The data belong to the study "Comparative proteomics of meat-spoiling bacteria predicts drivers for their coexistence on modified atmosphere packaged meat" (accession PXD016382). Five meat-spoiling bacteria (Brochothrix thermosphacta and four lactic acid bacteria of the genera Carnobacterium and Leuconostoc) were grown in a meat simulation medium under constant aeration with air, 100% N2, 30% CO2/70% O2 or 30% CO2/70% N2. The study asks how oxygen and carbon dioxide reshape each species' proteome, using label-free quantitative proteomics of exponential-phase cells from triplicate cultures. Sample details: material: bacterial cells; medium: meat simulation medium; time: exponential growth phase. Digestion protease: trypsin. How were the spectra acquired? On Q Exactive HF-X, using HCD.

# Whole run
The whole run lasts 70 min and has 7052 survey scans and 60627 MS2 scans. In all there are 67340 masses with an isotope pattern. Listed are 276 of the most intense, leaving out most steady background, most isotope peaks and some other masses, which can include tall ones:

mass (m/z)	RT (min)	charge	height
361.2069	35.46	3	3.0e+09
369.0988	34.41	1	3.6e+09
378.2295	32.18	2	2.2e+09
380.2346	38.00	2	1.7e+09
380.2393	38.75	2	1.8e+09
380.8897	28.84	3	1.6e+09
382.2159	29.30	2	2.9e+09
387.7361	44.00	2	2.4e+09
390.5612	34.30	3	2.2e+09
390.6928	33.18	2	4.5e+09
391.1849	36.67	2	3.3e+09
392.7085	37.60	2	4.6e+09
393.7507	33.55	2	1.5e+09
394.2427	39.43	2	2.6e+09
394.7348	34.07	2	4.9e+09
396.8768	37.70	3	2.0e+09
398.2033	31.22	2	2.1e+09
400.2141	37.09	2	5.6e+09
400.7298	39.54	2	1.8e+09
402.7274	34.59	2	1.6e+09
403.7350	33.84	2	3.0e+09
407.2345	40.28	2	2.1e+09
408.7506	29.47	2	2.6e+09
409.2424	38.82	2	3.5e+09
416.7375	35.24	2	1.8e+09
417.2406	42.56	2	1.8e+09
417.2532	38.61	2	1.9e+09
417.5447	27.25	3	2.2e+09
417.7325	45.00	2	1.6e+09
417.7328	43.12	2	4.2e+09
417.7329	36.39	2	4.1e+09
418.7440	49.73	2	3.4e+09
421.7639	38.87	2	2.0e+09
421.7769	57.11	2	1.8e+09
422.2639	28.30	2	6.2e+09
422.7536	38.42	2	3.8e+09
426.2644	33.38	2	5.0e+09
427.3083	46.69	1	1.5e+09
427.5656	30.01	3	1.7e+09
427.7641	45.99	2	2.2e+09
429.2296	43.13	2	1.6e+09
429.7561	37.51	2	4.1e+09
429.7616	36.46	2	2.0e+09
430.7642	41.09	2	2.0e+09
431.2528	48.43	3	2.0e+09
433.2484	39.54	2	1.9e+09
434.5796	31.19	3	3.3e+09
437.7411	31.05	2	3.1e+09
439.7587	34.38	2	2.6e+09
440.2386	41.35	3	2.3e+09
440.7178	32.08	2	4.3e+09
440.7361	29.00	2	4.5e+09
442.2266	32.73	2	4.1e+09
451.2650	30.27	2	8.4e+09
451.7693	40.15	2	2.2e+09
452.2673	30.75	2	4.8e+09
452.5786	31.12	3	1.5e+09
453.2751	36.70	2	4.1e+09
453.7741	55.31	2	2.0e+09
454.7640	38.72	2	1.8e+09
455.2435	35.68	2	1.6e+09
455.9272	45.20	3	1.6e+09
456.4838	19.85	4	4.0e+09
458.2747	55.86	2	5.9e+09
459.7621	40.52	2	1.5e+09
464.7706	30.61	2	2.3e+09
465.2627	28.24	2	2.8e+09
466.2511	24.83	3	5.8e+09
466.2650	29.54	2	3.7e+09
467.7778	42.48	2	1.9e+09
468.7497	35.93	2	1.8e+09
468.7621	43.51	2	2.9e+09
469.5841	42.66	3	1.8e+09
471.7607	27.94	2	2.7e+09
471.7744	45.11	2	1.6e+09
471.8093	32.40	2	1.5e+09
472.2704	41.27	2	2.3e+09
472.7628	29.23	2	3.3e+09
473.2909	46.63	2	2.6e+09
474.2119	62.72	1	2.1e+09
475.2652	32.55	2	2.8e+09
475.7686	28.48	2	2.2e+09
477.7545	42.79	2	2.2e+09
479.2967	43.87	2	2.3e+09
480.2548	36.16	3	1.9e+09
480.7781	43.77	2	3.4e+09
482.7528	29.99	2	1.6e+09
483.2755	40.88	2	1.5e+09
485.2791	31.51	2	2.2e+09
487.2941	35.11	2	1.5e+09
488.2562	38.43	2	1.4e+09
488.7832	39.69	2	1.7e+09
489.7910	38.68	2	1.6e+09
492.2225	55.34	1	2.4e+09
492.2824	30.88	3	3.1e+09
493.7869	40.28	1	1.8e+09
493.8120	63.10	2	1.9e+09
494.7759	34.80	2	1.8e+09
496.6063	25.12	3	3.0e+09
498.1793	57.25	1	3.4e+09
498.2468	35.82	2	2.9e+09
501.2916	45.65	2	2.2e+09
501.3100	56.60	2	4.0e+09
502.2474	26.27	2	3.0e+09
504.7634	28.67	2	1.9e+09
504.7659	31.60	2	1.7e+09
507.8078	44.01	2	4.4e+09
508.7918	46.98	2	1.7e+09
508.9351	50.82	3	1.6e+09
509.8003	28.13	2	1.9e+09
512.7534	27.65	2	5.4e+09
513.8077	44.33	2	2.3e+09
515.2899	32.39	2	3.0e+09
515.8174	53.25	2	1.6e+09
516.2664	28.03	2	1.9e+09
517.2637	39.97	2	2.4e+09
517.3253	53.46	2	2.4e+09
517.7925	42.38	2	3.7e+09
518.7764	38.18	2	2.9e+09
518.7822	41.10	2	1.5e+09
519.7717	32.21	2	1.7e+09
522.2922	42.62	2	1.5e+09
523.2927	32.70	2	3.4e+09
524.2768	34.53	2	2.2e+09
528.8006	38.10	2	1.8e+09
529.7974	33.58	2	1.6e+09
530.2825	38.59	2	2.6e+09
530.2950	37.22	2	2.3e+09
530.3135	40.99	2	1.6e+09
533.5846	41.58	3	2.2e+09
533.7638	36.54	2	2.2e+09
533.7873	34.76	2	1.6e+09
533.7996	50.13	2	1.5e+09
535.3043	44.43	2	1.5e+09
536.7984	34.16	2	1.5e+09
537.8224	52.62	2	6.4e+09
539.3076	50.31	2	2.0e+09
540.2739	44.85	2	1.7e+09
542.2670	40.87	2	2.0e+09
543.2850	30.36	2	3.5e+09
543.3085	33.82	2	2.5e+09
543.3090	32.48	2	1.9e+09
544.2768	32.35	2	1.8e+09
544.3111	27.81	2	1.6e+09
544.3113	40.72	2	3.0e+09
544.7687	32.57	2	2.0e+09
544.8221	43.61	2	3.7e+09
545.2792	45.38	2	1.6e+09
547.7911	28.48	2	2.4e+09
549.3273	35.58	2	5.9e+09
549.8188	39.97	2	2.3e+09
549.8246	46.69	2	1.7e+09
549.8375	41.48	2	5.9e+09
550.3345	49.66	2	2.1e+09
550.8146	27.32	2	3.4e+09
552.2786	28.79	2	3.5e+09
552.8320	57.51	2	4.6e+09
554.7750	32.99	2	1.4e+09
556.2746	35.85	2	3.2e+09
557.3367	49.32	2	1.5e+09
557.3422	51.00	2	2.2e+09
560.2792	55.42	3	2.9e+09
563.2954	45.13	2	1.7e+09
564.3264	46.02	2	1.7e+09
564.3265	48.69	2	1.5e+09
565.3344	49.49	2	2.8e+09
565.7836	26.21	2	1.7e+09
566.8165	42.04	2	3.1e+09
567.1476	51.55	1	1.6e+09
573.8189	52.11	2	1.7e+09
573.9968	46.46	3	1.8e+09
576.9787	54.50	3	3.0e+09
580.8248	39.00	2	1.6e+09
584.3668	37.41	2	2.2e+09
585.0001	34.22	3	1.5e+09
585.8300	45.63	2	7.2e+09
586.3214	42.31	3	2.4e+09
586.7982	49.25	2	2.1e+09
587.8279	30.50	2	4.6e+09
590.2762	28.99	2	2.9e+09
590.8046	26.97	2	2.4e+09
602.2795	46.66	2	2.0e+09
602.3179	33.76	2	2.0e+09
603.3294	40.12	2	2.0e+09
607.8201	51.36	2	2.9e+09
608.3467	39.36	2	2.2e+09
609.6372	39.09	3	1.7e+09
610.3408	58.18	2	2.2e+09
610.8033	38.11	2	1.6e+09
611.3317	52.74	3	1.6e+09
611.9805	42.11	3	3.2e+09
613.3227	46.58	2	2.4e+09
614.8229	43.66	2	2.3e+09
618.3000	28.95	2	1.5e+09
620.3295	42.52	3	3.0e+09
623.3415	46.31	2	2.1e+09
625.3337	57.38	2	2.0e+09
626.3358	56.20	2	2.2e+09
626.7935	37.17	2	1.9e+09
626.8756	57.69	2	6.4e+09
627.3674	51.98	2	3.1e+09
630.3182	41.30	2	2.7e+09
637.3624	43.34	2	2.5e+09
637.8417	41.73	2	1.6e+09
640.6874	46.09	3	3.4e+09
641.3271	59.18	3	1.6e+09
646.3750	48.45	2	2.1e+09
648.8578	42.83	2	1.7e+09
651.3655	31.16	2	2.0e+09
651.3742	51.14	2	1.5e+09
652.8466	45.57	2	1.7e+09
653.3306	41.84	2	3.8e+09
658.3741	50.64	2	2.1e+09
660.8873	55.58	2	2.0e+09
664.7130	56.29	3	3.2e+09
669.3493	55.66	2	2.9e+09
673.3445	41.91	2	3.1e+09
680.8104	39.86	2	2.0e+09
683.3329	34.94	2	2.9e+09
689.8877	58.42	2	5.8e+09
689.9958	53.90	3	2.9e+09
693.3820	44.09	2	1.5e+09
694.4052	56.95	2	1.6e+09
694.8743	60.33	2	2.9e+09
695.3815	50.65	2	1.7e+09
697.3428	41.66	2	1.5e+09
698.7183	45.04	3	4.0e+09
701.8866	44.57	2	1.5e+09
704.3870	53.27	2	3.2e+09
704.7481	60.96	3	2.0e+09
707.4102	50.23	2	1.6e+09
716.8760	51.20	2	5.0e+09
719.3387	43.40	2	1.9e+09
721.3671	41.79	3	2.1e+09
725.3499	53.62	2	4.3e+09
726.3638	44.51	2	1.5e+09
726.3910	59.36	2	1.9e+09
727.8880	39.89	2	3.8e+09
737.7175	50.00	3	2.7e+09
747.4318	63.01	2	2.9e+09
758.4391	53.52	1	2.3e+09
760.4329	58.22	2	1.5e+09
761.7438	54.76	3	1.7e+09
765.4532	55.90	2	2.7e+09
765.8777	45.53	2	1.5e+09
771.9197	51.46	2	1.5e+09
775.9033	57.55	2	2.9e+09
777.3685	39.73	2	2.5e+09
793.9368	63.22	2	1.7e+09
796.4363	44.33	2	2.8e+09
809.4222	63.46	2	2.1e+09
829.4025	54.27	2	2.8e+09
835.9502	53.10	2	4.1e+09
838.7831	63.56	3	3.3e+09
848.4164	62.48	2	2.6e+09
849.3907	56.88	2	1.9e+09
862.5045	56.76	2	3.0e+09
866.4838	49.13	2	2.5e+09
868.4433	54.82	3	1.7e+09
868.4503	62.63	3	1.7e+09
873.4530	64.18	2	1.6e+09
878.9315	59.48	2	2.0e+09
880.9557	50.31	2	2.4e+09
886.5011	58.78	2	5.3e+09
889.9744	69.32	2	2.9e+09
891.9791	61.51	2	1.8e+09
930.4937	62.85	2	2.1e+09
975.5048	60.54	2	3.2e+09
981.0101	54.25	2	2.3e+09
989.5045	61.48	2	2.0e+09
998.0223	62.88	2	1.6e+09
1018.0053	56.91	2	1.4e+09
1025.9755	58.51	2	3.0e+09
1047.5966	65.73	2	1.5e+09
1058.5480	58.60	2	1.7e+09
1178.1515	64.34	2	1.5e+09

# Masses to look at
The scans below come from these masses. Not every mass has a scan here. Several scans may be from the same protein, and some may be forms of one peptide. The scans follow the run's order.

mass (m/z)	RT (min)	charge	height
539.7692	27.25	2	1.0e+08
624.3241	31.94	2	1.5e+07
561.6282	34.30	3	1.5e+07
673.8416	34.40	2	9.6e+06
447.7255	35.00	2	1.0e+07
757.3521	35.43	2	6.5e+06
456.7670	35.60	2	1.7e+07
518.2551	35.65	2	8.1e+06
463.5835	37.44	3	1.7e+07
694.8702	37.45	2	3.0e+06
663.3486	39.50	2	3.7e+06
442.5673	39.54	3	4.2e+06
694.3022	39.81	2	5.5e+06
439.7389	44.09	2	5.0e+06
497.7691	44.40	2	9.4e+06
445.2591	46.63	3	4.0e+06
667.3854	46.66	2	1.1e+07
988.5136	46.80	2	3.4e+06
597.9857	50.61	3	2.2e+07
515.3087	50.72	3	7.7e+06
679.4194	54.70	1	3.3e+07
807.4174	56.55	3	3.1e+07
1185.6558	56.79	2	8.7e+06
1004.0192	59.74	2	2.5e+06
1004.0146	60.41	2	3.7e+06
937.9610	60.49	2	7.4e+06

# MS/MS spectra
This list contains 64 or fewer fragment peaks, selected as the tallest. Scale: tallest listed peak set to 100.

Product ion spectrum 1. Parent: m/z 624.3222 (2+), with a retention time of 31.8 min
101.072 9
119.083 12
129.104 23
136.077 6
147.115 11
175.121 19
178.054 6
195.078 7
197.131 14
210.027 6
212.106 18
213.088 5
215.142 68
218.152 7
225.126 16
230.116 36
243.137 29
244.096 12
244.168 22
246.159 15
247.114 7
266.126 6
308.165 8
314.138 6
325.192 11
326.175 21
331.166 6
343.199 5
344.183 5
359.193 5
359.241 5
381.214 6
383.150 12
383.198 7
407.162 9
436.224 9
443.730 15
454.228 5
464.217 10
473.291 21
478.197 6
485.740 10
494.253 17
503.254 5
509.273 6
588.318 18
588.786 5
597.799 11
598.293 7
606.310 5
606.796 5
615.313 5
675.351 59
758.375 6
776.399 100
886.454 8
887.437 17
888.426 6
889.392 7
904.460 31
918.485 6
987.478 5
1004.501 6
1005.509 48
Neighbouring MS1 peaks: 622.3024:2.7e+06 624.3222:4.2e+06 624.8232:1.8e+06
Top hit: ELTQTSDNLAR, probability 99%
Peak annotations:
y1 175.121
y2 246.159
y3 359.241
y4 473.291
y5 588.318
y6 675.351
y7 776.399
y8 904.460
y9 1005.509
y9²⁺ 503.254
b2 243.137
b3 344.183
b8 889.392
y8-H2O 886.454
y8-NH3 887.437
y8-H2O²⁺ 443.730
y9-H2O²⁺ 494.253
b2-H2O 225.126
b3-H2O 326.175
a2 215.142
p-H2O²⁺ 615.313
int TQ-H2O 212.106
int TQ 230.116
int LTQ-H2O 325.192
int TQT 331.166
int LTQ 343.199
imm(Q) 101.072

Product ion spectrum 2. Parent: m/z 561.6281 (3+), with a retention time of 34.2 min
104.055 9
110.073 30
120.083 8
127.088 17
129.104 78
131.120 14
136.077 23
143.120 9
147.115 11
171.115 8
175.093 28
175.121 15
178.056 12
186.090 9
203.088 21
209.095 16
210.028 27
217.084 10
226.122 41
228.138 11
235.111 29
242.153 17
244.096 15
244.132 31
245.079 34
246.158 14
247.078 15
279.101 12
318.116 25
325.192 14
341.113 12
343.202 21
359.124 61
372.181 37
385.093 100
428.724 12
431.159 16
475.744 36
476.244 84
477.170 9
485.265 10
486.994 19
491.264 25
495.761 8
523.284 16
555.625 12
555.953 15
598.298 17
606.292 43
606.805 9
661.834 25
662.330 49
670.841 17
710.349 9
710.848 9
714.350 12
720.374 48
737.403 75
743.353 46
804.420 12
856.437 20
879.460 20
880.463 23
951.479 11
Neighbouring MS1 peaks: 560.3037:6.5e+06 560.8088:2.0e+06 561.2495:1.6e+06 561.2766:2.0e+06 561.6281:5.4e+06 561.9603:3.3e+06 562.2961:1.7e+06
Top hit: DKVQQDILHDTQSR, probability 99%
Peak annotations:
y1 175.121
y4 491.264
y5 606.292
y6 743.353
y6²⁺ 372.181
y7 856.437
y7²⁺ 428.724
y8²⁺ 485.265
y10²⁺ 606.805
y11²⁺ 670.841
y12²⁺ 720.374
y13³⁺ 523.284
b2 244.132
b3 343.202
b6 714.350
y10-NH3²⁺ 598.298
y11-H2O²⁺ 661.834
y11-NH3²⁺ 662.330
b2-H2O 226.122
b3-H2O 325.192
p-H2O³⁺ 555.625
p-NH3³⁺ 555.953
imm(H) 110.073

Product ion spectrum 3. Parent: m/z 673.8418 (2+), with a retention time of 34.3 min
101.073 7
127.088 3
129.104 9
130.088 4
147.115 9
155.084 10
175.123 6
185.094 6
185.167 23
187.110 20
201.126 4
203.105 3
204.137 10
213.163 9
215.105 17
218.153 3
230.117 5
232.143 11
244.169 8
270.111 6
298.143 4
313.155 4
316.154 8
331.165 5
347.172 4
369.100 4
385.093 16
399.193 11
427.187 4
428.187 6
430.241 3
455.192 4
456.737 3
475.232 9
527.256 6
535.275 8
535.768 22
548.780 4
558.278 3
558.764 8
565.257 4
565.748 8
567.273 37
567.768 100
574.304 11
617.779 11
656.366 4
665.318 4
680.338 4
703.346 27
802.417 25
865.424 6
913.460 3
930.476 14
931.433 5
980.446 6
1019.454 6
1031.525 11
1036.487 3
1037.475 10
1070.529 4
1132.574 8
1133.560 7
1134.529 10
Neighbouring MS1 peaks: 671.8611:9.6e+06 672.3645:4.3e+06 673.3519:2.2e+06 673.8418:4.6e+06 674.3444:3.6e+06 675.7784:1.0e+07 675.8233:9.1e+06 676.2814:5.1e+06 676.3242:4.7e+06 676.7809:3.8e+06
Top hit: DVTTQVEVQDGR, probability 99%
Peak annotations:
y1 175.123
y2 232.143
y3 347.172
y4 475.232
y5 574.304
y6 703.346
y7 802.417
y8 930.476
y9 1031.525
y10 1132.574
b2 215.105
b3 316.154
y8-H2O²⁺ 456.737
y10-NH3²⁺ 558.278
b3-H2O 298.143
b4-H2O 399.193
b5-H2O 527.256
a2 187.110
int TTQ-H2O 313.155
int TTQ 331.165
imm(Q) 101.073

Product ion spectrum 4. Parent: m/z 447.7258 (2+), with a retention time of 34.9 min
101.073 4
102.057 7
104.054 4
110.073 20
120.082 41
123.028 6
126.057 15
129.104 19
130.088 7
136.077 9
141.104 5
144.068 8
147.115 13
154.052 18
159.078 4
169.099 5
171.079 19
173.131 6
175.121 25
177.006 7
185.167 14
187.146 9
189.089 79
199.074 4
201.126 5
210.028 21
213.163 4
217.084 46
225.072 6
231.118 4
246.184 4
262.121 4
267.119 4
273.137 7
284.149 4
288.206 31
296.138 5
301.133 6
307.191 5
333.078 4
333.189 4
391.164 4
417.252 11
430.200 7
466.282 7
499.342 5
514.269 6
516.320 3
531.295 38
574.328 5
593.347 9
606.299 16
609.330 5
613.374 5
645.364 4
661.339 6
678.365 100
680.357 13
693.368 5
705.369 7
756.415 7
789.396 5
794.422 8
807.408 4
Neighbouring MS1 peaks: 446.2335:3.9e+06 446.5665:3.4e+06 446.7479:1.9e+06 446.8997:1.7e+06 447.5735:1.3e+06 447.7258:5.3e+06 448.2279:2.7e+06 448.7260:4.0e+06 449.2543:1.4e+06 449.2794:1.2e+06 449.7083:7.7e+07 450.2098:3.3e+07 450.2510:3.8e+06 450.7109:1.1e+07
Top hit: SEFNEIR, probability 99%
Peak annotations:
y1 175.121
y2 288.206
y3 417.252
y4 531.295
y5 678.365
y6 807.408
b2 217.084
y4-NH3 514.269
y5-NH3 661.339
y6-H2O 789.396
b2-H2O 199.074
a2 189.089
int FN 262.121
int EFN 391.164
imm(E) 102.057
imm(F) 120.082

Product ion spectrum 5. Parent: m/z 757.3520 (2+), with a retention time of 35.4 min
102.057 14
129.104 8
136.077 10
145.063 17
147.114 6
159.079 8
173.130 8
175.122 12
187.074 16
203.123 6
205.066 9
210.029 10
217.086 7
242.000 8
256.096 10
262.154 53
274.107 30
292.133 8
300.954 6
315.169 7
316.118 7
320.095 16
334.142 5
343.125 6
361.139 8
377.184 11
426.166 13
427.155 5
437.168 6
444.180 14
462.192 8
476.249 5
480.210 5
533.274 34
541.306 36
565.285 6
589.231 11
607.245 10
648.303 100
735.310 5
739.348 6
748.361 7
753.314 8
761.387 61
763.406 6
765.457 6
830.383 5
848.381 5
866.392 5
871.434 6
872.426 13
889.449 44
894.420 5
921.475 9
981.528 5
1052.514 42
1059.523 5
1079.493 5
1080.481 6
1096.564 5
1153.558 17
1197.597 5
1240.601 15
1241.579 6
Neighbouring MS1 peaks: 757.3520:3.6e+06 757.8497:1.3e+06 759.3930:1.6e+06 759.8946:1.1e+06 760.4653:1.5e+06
Top hit: SGESTYQIN(deam)GVDSR, probability 99%
Peak annotations:
y1 175.122
y2 262.154
y3 377.184
y4 476.249
y5 533.274
y6 648.303
y7 761.387
y8 889.449
y9 1052.514
y10 1153.558
y11 1240.601
b2 145.063
b3 274.107
b4 361.139
b5 462.192
b7 753.314
b8 866.392
y8-H2O 871.434
y8-NH3 872.426
b3-H2O 256.096
b4-H2O 343.125
b5-H2O 444.180
b6-H2O 607.245
b7-H2O 735.310
b8-H2O 848.381
int GE-CO 159.079
int GE 187.074
int ES 217.086
int YQ 292.133
imm(E) 102.057
imm(Y) 136.077

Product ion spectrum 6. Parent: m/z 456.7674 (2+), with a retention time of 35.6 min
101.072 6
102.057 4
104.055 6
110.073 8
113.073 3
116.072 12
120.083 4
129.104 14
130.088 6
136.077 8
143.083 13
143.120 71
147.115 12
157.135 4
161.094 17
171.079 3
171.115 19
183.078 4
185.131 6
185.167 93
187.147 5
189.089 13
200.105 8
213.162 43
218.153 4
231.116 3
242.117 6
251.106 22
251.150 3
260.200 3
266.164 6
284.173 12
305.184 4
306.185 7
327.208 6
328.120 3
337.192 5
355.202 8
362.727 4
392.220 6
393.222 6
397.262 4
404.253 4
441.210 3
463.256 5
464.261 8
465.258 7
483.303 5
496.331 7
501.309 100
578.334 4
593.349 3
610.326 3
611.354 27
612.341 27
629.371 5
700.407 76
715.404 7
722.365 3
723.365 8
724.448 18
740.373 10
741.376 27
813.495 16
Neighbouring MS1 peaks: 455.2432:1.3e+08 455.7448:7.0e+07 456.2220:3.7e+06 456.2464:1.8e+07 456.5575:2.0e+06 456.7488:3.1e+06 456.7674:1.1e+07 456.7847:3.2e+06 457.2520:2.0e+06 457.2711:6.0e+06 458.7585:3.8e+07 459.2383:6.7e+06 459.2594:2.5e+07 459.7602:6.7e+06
Top hit: STLDVLHK, probability 99%
Peak annotations:
y1 147.115
y2 284.173
y3 397.262
y4 496.331
y5 611.354
y5²⁺ 306.185
y6 724.448
y6²⁺ 362.727
b2 189.089
b6 629.371
y1-H2O 129.104
y1-NH3 130.088
y2-H2O 266.164
y5-H2O 593.349
y7-H2O²⁺ 404.253
b2-H2O 171.079
a2 161.094
imm(H) 110.073
Probably mixed in: GIEFASSAK [z=2] - b2 171.115, y2 218.153, y3 305.184, y4 392.220, y5 463.256, y6 610.326

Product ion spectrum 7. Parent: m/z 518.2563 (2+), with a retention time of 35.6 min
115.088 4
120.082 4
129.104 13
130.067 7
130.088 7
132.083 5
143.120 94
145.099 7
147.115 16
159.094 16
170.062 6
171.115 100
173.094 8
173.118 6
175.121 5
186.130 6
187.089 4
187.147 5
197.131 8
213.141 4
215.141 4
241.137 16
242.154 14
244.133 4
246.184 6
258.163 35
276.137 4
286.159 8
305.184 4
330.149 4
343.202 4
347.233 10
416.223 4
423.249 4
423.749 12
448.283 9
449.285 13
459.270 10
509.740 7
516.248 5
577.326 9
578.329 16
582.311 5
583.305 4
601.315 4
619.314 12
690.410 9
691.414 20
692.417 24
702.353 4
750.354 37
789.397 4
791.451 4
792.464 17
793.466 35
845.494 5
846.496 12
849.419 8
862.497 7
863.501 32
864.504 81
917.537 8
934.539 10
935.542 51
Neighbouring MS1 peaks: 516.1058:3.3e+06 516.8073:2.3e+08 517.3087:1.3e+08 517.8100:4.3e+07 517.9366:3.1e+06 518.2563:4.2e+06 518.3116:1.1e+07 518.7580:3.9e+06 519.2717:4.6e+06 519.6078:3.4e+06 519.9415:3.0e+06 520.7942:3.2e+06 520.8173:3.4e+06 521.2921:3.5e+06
Top hit: WVMGEQSAK, probability 99%
Peak annotations:
y1 147.115
y3 305.184
y6 619.314
y7 750.354
y8 849.419
b2 286.159
y1-H2O 129.104
y1-NH3 130.088
y4-NH3 416.223
a2 258.163
p-NH3²⁺ 509.740
imm(W) 159.094
Probably mixed in: VAATLETTVK [z=2] - b2 171.115, b3 242.154, y2 246.184, b4 343.202, y3 347.233, y4 448.283, y5 577.326, y6 690.410, y8 862.497

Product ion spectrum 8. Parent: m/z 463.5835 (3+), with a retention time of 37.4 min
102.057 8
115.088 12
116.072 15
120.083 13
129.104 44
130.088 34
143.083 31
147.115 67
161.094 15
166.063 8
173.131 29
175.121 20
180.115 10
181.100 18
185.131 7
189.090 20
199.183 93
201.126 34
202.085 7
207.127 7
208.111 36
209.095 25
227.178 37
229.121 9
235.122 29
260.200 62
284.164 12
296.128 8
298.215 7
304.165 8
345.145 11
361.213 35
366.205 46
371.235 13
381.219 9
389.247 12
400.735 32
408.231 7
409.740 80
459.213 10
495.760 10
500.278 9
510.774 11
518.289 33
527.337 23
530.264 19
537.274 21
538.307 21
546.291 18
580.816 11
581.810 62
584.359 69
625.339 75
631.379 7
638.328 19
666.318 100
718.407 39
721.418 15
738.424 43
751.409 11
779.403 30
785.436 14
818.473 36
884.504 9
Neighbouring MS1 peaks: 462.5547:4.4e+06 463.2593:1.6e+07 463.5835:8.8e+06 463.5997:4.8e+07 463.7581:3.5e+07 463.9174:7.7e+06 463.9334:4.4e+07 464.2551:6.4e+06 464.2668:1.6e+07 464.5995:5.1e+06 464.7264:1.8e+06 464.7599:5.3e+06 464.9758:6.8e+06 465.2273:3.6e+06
Top hit: VEGIFNAKPEER, probability 90%
Peak annotations:
y1 175.121
y2 304.165
y4 530.264
y8²⁺ 495.760
y10²⁺ 580.816
b2 229.121
b4-H2O 381.219
a2 201.126
imm(E) 102.057
imm(F) 120.083

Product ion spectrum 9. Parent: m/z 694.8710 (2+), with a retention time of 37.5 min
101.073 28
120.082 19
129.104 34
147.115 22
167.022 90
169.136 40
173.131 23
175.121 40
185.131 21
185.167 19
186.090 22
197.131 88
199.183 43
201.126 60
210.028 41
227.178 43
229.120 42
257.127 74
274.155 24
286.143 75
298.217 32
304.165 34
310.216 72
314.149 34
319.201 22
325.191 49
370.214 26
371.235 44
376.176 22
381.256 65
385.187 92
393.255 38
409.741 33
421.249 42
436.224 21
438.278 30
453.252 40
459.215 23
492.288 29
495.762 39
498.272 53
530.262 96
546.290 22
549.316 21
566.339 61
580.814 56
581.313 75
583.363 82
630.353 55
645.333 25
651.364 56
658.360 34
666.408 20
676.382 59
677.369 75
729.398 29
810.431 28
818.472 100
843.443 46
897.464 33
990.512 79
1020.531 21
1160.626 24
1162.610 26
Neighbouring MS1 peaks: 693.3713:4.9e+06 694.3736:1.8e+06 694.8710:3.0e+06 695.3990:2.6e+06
Same neutral mass as scan 8, in a different charge state and at about the same time. Recurring here: that scan's b2, y1, y2, y4, y8²⁺ and y10²⁺.
Top hit: VEGIFNAKPEER, probability 99%
Peak annotations:
y1 175.121
y2 304.165
y4 530.262
y5 658.360
y6 729.398
y7 843.443
y8 990.512
y8²⁺ 495.762
y10 1160.626
y10²⁺ 580.814
y11²⁺ 645.333
b2 229.120
b3 286.143
a2 201.126
imm(F) 120.082
y10²⁺ M+1 581.313
Probably mixed in: LLAASDPHGPAALR [z=2] - b2 227.178, b3 298.217, y8 818.472, y10 1020.531, y12 1162.610

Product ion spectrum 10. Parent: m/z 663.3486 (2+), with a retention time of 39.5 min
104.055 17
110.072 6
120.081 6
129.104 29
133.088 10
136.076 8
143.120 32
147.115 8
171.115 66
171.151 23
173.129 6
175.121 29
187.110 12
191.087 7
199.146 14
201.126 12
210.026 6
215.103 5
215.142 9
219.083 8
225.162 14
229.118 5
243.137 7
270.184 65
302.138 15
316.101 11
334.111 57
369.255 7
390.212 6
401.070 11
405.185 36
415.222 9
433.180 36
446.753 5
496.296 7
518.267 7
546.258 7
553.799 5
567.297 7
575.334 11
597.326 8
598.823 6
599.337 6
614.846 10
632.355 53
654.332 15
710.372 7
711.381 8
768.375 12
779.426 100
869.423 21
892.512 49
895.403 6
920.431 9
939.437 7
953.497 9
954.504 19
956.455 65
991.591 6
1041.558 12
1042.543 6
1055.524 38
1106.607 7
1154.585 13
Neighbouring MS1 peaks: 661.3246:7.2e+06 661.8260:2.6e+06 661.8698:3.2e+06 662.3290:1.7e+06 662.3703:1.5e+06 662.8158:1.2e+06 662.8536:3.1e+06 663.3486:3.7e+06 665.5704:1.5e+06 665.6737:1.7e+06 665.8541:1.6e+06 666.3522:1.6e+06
Top hit: MSDVIFGGTNKR picked at isotope +1, probability 99%
Peak annotations:
y1 175.121
y5 575.334
y6 632.355
y7 779.426
y7²⁺ 390.212
y8 892.512
y9²⁺ 496.296
y10 1106.607
y11²⁺ 597.326
b2 219.083
b3 334.111
b4 433.180
b3-H2O 316.101
a2 191.087
a4 405.185
p-NH3²⁺ 654.332
int SDV 302.138
int SDVI 415.222
imm(M) 104.055
imm(F) 120.081

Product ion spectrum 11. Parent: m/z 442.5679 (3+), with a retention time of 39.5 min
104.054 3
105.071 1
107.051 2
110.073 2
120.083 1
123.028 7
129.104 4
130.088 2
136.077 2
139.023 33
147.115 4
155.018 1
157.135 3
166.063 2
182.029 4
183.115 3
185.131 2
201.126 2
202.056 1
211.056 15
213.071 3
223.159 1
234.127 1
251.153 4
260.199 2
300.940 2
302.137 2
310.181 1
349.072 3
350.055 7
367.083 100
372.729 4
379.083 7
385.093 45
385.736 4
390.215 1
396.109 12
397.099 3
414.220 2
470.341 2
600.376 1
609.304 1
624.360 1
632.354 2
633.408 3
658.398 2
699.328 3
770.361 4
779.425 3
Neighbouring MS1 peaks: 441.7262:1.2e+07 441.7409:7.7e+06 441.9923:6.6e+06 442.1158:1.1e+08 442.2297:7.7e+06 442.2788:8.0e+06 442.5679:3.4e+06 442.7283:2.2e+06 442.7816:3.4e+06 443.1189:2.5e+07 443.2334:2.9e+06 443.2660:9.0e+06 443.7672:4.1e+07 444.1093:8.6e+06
Top hit: none found

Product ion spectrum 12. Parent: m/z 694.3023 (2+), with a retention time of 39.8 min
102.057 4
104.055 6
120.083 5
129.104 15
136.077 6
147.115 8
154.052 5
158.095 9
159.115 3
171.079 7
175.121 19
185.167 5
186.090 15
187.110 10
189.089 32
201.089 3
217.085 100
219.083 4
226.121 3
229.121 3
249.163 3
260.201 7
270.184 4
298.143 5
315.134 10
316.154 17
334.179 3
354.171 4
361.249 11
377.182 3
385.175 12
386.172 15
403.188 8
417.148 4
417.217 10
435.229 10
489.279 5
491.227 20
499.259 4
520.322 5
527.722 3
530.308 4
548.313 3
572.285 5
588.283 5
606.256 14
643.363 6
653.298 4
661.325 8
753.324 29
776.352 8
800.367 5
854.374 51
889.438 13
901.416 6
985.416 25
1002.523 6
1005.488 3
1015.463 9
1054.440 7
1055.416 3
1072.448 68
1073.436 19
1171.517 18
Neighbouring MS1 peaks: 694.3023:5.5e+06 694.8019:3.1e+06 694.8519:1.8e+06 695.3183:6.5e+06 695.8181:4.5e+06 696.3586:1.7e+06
Top hit: SEVSMTFDNSDR, probability 99%
Peak annotations:
y1 175.121
y3 377.182
y4 491.227
y5 606.256
y6 753.324
y7 854.374
y8 985.416
y9 1072.448
y10 1171.517
b2 217.085
b3 316.154
b4 403.188
y1-NH3 158.095
y9-H2O 1054.440
y9-NH3 1055.416
y9-H2O²⁺ 527.722
b3-H2O 298.143
b4-H2O 385.175
a2 189.089
int VS-CO 159.115
int VS 187.110
int SM 219.083
int EV 229.121
imm(E) 102.057
imm(M) 104.055
imm(F) 120.083

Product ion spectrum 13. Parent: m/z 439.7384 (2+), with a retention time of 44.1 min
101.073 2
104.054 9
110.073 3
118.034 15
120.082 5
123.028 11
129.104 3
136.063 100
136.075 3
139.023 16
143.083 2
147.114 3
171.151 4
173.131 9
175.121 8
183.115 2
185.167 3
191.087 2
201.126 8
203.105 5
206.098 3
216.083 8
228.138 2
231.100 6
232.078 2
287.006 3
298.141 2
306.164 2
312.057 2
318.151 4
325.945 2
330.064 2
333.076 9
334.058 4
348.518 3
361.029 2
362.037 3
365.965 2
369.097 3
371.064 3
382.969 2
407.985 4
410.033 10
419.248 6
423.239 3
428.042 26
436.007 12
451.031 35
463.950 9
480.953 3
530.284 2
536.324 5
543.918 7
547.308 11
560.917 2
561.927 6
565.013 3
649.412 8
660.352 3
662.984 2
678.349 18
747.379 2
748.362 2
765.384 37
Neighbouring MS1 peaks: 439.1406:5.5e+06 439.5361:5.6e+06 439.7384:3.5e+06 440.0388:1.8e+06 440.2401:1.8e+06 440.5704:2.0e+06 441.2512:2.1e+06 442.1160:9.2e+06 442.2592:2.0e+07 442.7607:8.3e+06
Top hit: ISMQLMR, probability 99%
Peak annotations:
y1 175.121
y2 306.164
y3 419.248
y4 547.308
y5 678.349
y6 765.384
b2 201.126
y4-NH3 530.284
y6-H2O 747.379
y6-NH3 748.362
b2-H2O 183.115
a2 173.131
imm(Q) 101.073
imm(M) 104.054

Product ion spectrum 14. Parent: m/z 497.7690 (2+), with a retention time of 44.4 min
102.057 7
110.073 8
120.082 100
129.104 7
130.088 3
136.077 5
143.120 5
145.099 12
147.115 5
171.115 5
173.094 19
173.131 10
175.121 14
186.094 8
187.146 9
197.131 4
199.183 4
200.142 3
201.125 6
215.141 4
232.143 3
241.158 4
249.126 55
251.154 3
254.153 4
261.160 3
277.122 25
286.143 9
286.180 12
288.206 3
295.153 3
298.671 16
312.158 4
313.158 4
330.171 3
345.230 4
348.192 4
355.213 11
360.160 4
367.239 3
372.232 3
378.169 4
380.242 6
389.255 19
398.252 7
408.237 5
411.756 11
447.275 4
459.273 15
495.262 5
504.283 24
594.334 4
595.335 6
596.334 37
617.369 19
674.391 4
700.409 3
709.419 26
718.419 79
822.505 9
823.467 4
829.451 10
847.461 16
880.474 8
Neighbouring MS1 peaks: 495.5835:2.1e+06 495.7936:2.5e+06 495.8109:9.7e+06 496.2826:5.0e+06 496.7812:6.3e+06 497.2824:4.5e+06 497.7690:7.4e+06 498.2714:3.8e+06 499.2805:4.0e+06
Top hit: FETLDTLR, probability 99%
Peak annotations:
y1 175.121
y2 288.206
y3 389.255
y4 504.283
y5 617.369
y6 718.419
y7 847.461
b2 277.122
b3 378.169
y3-NH3 372.232
y6-H2O 700.409
y7-H2O 829.451
b3-H2O 360.160
a2 249.126
int TL-CO 187.146
int TL-H2O 197.131
int TL 215.141
int TLD-H2O 312.158
int TLD 330.171
imm(E) 102.057
imm(F) 120.082
Probably mixed in: LGDIVFSNK [z=2] - y1 147.115, b2 171.115, y2 261.160, b3 286.143, y3 348.192, y4 495.262, y5 594.334

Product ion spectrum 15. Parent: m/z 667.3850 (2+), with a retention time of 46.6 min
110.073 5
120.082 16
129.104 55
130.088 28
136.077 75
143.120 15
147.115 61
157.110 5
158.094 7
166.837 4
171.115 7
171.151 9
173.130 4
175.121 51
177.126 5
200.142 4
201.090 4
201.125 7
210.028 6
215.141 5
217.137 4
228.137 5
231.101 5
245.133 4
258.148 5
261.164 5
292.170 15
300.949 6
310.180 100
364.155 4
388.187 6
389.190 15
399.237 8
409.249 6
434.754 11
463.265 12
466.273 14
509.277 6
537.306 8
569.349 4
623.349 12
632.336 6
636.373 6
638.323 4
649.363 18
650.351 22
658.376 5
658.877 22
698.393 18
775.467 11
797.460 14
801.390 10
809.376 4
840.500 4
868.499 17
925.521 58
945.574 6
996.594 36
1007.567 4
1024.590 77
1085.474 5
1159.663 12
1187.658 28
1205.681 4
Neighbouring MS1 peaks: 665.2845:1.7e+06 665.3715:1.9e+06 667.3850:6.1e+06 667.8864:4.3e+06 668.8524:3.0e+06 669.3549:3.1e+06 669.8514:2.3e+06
Top hit: RGIIEEVAGVYK, probability 99%
Peak annotations:
y1 147.115
y2 310.180
y3 409.249
y4 466.273
y5 537.306
y6 636.373
b5 569.349
b6 698.393
b7 797.460
b7²⁺ 399.237
b8 868.499
b8²⁺ 434.754
b9 925.521
b9²⁺ 463.265
b10 1024.590
b11 1187.658
y1-H2O 129.104
y1-NH3 130.088
y2-H2O 292.170
b10-NH3 1007.567
a8 840.500
a10 996.594
a11 1159.663
p-H2O²⁺ 658.376
p-NH3²⁺ 658.877
int GI-CO 143.120
int GI 171.115
int VAG 228.137
imm(Y) 136.077

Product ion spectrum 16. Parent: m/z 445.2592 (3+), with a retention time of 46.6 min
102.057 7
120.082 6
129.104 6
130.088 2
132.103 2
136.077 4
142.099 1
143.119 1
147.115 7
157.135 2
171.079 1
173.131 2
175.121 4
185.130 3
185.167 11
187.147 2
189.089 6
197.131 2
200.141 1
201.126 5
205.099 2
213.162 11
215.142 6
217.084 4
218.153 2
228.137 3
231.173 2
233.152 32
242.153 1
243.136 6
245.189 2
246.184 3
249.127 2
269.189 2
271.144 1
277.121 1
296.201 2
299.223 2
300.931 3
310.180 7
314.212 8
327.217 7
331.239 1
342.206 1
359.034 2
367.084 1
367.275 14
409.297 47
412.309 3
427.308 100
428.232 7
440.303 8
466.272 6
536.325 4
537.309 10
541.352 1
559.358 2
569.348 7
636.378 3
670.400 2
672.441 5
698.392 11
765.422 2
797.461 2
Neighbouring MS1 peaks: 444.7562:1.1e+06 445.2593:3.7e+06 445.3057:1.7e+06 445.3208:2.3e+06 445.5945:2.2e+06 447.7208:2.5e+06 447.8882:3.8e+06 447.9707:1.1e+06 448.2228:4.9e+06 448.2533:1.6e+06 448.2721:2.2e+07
The same neutral mass as scan 15, in a different charge state and at about the same time. Shared peaks include scan 15's b5, b6, b7, y1, y2, y4, y5 and y6.
Top hit: RGIIEEVAGVYK, probability 99%
Peak annotations:
y1 147.115
y2 310.180
y4 466.272
y5 537.309
y6 636.378
y7 765.422
b3 327.217
b4 440.303
b5 569.348
b6 698.392
b7 797.461
y1-H2O 129.104
y1-NH3 130.088
a3 299.223
a4 412.309
a5 541.352
a6 670.400
imm(E) 102.057
imm(Y) 136.077

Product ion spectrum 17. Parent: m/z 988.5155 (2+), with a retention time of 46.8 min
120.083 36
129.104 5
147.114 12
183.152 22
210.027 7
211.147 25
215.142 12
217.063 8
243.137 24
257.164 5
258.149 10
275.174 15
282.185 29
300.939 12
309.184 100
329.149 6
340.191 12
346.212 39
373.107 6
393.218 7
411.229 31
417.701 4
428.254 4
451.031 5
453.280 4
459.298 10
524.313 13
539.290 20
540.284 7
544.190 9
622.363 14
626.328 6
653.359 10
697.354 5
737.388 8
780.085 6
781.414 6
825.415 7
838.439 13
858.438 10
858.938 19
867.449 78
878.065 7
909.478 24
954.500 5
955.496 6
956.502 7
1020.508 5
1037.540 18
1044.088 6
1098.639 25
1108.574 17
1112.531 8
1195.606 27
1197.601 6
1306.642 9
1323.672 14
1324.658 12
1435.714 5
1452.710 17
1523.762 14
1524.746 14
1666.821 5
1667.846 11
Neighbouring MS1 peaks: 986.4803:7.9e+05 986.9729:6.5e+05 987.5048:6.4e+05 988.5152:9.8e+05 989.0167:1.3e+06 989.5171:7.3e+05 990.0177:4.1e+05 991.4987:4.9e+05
Top hit: IEPLAEQSAQATDYIAQK, probability 99%
Peak annotations:
y1 147.114
y2 275.174
y3 346.212
y4 459.298
y5 622.363
y6 737.388
y7 838.439
y8 909.478
y9 1037.540
y10 1108.574
y11 1195.606
y12 1323.672
y13 1452.710
y14 1523.762
y16²⁺ 867.449
b2 243.137
b3 340.191
b4 453.280
b5 524.313
b6 653.359
b7 781.414
y1-H2O 129.104
y2-H2O 257.164
y2-NH3 258.149
y9-NH3 1020.508
y12-NH3 1306.642
y16-H2O²⁺ 858.438
y16-NH3²⁺ 858.938
a2 215.142
int PL-CO 183.152
int PL 211.147
int PLA 282.185
int AEQ 329.149
int EPLA 411.229
int PLAEQ 539.290

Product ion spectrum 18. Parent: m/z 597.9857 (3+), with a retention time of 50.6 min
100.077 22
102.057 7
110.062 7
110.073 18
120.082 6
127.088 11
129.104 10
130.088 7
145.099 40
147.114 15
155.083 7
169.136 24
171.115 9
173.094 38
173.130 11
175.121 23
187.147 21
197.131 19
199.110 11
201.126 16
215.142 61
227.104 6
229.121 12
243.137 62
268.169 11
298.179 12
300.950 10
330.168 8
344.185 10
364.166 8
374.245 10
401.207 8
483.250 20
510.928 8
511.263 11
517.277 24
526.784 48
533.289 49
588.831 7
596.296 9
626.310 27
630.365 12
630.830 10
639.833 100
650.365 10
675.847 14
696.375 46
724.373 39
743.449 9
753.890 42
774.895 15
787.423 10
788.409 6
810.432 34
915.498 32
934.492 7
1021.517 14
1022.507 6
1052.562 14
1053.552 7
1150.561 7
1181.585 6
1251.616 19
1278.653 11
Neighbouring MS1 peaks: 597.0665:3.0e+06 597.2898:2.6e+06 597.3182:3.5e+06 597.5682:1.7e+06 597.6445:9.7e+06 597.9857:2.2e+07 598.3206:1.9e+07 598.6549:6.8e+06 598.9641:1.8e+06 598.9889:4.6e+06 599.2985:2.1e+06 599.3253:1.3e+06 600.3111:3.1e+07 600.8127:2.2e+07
Top hit: ATLDLPEHGDIINIDR, probability 99%
Peak annotations:
y1 175.121
y4 517.277
y5 630.365
y6 743.449
y8 915.498
y9 1052.562
y9²⁺ 526.784
y11 1278.653
y11²⁺ 639.833
y12²⁺ 696.375
y13²⁺ 753.890
y14²⁺ 810.432
b2 173.094
b4 401.207
y11-H2O²⁺ 630.830
b2-H2O 155.083
b3-H2O 268.169
a2 145.099
int TL-CO 187.147
int TL-H2O 197.131
int PE-CO 199.110
int LD-CO 201.126
int TL 215.142
int PE 227.104
int LD 229.121
int TLD 330.168
int PEH 364.166
imm(E) 102.057
imm(H) 110.073
Probably mixed in: LETPVTESFHFEGGIK [z=3] - y1 147.114, b2 243.137, b3 344.185, y4 374.245, y7 787.423, y8 934.492, y9 1021.517, y10 1150.561, y11 1251.616

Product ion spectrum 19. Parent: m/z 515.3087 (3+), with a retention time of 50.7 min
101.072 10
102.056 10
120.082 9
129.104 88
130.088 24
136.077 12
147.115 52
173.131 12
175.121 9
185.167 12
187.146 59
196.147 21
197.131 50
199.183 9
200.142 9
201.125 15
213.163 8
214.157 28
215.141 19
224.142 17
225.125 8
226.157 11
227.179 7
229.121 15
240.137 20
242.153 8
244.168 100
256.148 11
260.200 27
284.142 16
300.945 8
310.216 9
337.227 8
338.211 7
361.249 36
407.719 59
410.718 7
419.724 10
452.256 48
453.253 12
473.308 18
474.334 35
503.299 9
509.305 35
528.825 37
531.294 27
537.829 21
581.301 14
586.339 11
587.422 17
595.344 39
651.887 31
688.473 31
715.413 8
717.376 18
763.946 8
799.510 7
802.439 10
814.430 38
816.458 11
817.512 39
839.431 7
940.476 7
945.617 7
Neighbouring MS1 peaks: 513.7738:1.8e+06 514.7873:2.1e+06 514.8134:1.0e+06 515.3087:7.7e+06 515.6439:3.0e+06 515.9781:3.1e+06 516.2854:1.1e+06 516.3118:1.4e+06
Top hit: QLLDEKETLLTLK, probability 99%
Peak annotations:
y1 147.115
y2 260.200
y3 361.249
y4 474.334
y5 587.422
y6 688.473
y7 817.512
y8 945.617
y8²⁺ 473.308
y9²⁺ 537.829
y10²⁺ 595.344
y11²⁺ 651.887
b2 242.153
y1-H2O 129.104
y1-NH3 130.088
y9-H2O²⁺ 528.825
y10-H2O²⁺ 586.339
b2-H2O 224.142
b2-NH3 225.125
b3-H2O 337.227
b3-NH3 338.211
b4-H2O 452.256
b5-H2O 581.301
b7-NH3 839.431
b7-H2O²⁺ 419.724
b8-NH3 940.476
a1 101.072
a2 214.157
p-H2O³⁺ 509.305
int TL-CO 187.146
int TL-H2O 197.131
int LL-CO 199.183
int LD-CO 201.125
int TL 215.141
int LL 227.179
int LD 229.121
imm(E) 102.056

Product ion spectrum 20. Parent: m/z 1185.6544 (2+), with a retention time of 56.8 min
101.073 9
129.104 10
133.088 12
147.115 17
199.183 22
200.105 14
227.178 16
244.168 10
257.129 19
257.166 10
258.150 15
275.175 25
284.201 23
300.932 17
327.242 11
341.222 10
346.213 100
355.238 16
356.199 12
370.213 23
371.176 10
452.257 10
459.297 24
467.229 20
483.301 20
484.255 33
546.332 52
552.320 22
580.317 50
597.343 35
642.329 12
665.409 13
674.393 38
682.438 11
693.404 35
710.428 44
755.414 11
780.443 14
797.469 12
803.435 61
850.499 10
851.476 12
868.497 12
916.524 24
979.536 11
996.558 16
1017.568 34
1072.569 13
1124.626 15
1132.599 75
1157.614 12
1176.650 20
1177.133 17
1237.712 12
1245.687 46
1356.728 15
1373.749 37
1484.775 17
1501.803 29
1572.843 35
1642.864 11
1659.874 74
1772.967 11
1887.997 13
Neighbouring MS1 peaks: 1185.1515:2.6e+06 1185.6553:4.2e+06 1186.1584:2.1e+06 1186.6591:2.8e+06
Top hit: LIGAQNLSAQQIDTLEQSIAQK picked at isotope +1, probability 99%
Peak annotations:
y1 147.115
y2 275.175
y3 346.213
y4 459.297
y5 546.332
y6 674.393
y7 803.435
y8 916.524
y9 1017.568
y10 1132.599
y11 1245.687
y12 1373.749
y13 1501.803
y14 1572.843
y15 1659.874
y16 1772.967
b2 227.178
b3 284.201
b4 355.238
b5 483.301
b6 597.343
b7 710.428
b8 797.469
b9 868.497
b10 996.558
b11 1124.626
b12 1237.712
y1-H2O 129.104
y2-H2O 257.166
y2-NH3 258.150
y12-NH3 1356.728
y13-NH3 1484.775
b6-NH3 580.317
b7-NH3 693.404
b9-NH3 851.476
b10-NH3 979.536
a2 199.183
a4 327.242
p-NH3²⁺ 1176.650
int AQ 200.105
int QQ 257.129
int QNL 356.199
int QQI 370.213
imm(Q) 101.073

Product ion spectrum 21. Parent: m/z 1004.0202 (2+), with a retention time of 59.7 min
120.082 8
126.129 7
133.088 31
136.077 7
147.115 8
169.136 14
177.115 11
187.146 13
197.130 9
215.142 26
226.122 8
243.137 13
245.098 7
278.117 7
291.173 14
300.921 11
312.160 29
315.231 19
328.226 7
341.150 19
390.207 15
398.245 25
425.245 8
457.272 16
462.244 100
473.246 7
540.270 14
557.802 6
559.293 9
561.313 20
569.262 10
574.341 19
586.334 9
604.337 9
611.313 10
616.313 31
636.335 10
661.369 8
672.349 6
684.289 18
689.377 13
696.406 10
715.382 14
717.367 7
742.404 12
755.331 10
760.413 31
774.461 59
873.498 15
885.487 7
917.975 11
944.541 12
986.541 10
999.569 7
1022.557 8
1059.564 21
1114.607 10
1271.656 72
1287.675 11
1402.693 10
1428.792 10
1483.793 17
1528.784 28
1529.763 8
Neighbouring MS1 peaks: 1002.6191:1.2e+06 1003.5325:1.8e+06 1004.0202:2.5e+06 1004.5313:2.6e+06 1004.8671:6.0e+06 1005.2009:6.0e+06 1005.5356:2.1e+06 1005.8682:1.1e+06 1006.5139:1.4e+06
Top hit: TIIEFMPGMTGIVGPNGSGK picked at isotope +1, probability 99%
Peak annotations:
y1 147.115
y3 291.173
y5 462.244
y6 559.293
y7 616.313
y8 715.382
y10 885.487
y11 986.541
y14 1271.656
y14²⁺ 636.335
y15 1402.693
b2 215.142
b3 328.226
b4 457.272
b5 604.337
b2-H2O 197.130
b5-H2O 586.334
b6-H2O 717.367
a2 187.146
int IEF 390.207
imm(F) 120.082

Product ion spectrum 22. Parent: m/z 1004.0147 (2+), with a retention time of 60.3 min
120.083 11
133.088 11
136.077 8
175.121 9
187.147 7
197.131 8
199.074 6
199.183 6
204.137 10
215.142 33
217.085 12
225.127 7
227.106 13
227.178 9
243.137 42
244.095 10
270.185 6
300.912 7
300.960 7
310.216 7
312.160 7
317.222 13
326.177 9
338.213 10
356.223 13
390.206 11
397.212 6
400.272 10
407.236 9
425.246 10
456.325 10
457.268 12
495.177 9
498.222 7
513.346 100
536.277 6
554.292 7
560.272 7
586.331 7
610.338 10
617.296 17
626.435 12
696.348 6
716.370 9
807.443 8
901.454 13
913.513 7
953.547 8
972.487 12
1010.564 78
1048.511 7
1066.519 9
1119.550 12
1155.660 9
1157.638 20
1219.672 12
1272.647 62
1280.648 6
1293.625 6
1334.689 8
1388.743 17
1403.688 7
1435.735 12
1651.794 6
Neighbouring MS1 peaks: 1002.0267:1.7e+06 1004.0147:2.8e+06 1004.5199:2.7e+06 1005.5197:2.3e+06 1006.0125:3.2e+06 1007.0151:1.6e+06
Top hit: TIIEFMPGMTGIVGPN(deam)GSGK, probability 80%
Peak annotations:
y2 204.137
y6 560.272
y7 617.296
y8 716.370
y14 1272.647
y15 1403.688
b2 215.142
b4 457.268
b2-H2O 197.131
b3-H2O 310.216
b5-H2O 586.331
a2 187.147
int GIV 270.185
int IIE-H2O 338.213
int IIE 356.223
int IEF 390.206
imm(F) 120.083

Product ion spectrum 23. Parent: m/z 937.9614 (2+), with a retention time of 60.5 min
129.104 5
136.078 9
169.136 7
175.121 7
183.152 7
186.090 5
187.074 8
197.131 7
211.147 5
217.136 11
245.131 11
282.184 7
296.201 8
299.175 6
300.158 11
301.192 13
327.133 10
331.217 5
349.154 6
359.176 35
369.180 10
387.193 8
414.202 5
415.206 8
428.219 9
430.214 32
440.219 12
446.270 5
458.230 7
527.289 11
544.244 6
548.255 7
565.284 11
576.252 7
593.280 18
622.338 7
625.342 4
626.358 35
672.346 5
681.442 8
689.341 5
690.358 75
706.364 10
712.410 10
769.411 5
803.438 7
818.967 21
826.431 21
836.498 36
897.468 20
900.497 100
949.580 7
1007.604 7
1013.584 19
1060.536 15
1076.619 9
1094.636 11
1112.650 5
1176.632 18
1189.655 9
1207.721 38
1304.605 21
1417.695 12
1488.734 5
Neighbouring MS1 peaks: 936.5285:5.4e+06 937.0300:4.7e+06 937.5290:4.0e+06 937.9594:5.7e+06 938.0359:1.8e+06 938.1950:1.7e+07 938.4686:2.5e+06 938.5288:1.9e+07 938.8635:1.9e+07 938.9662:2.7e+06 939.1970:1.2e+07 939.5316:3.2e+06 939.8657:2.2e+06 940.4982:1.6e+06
Top hit: DALSALDEYAGFYQGVR, probability 99%
Peak annotations:
y1 175.121
y3 331.217
y5 622.338
y6 769.411
y7 826.431
y8 897.468
y9 1060.536
y11 1304.605
y12 1417.695
y13 1488.734
b2 187.074
b3 300.158
b4 387.193
b5 458.230
b4-H2O 369.180
b5-H2O 440.219
int YQG 349.154
imm(Y) 136.078
Probably mixed in: IGQEVGKPVVSIPFNAYIPIPM(ox)GIEK [z=3] - b3 299.175, b4 428.219, y4 446.270, b5 527.289, y6 690.358, b7 712.410, y7 803.438, y8 900.497, b10 1007.604, y9 1013.584, b11 1094.636, b12 1207.721

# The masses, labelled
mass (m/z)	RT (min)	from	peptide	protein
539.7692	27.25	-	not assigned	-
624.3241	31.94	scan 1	ELTQTSDNLAR	smc
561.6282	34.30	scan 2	DKVQQDILHDTQSR	smc
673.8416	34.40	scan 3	DVTTQVEVQDGR	smc
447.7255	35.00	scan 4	SEFNEIR	smc
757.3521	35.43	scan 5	SGESTYQIN(deam)GVDSR	smc
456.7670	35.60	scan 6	STLDVLHK	smc
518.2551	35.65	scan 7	WVMGEQSAK	smc
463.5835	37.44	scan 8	VEGIFNAKPEER	smc
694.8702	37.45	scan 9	VEGIFNAKPEER	smc
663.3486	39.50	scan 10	MSDVIFGGTNKR picked at isotope +1	smc
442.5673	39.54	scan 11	not assigned	-
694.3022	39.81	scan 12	SEVSMTFDNSDR	smc
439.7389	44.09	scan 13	ISMQLMR	smc
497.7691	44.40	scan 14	FETLDTLR	smc
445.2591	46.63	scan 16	RGIIEEVAGVYK	smc
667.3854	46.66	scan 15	RGIIEEVAGVYK	smc
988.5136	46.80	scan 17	IEPLAEQSAQATDYIAQK	smc
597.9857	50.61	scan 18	ATLDLPEHGDIINIDR	smc
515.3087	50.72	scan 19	QLLDEKETLLTLK	smc
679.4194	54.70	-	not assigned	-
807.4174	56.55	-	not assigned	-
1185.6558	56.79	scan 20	LIGAQNLSAQQIDTLEQSIAQK picked at isotope +1	smc
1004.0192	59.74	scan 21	TIIEFMPGMTGIVGPNGSGK picked at isotope +1	smc
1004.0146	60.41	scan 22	TIIEFMPGMTGIVGPN(deam)GSGK (uncertain)	smc, if the peptide is right
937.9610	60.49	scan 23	DALSALDEYAGFYQGVR	smc

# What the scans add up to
- Scans 1, 2, 3, 4, 5, 6, 7, 8, 9, 10, 12, 13, 14, 15, 16, 17, 18, 19, 20, 21 and 23: 19 peptides of Chromosome partition protein Smc (smc, A0AB35FXT8). These scans cover residues 18-37, 46-54, 61-72, 78-89, 93-99, 107-120, 146-169, 180-190, 202-219, 222-229, 243-254, 260-267, 277-297, 300-321, 420-432, 435-450 and 491-507 of its 1184 residues. Scan 22 may belong here too.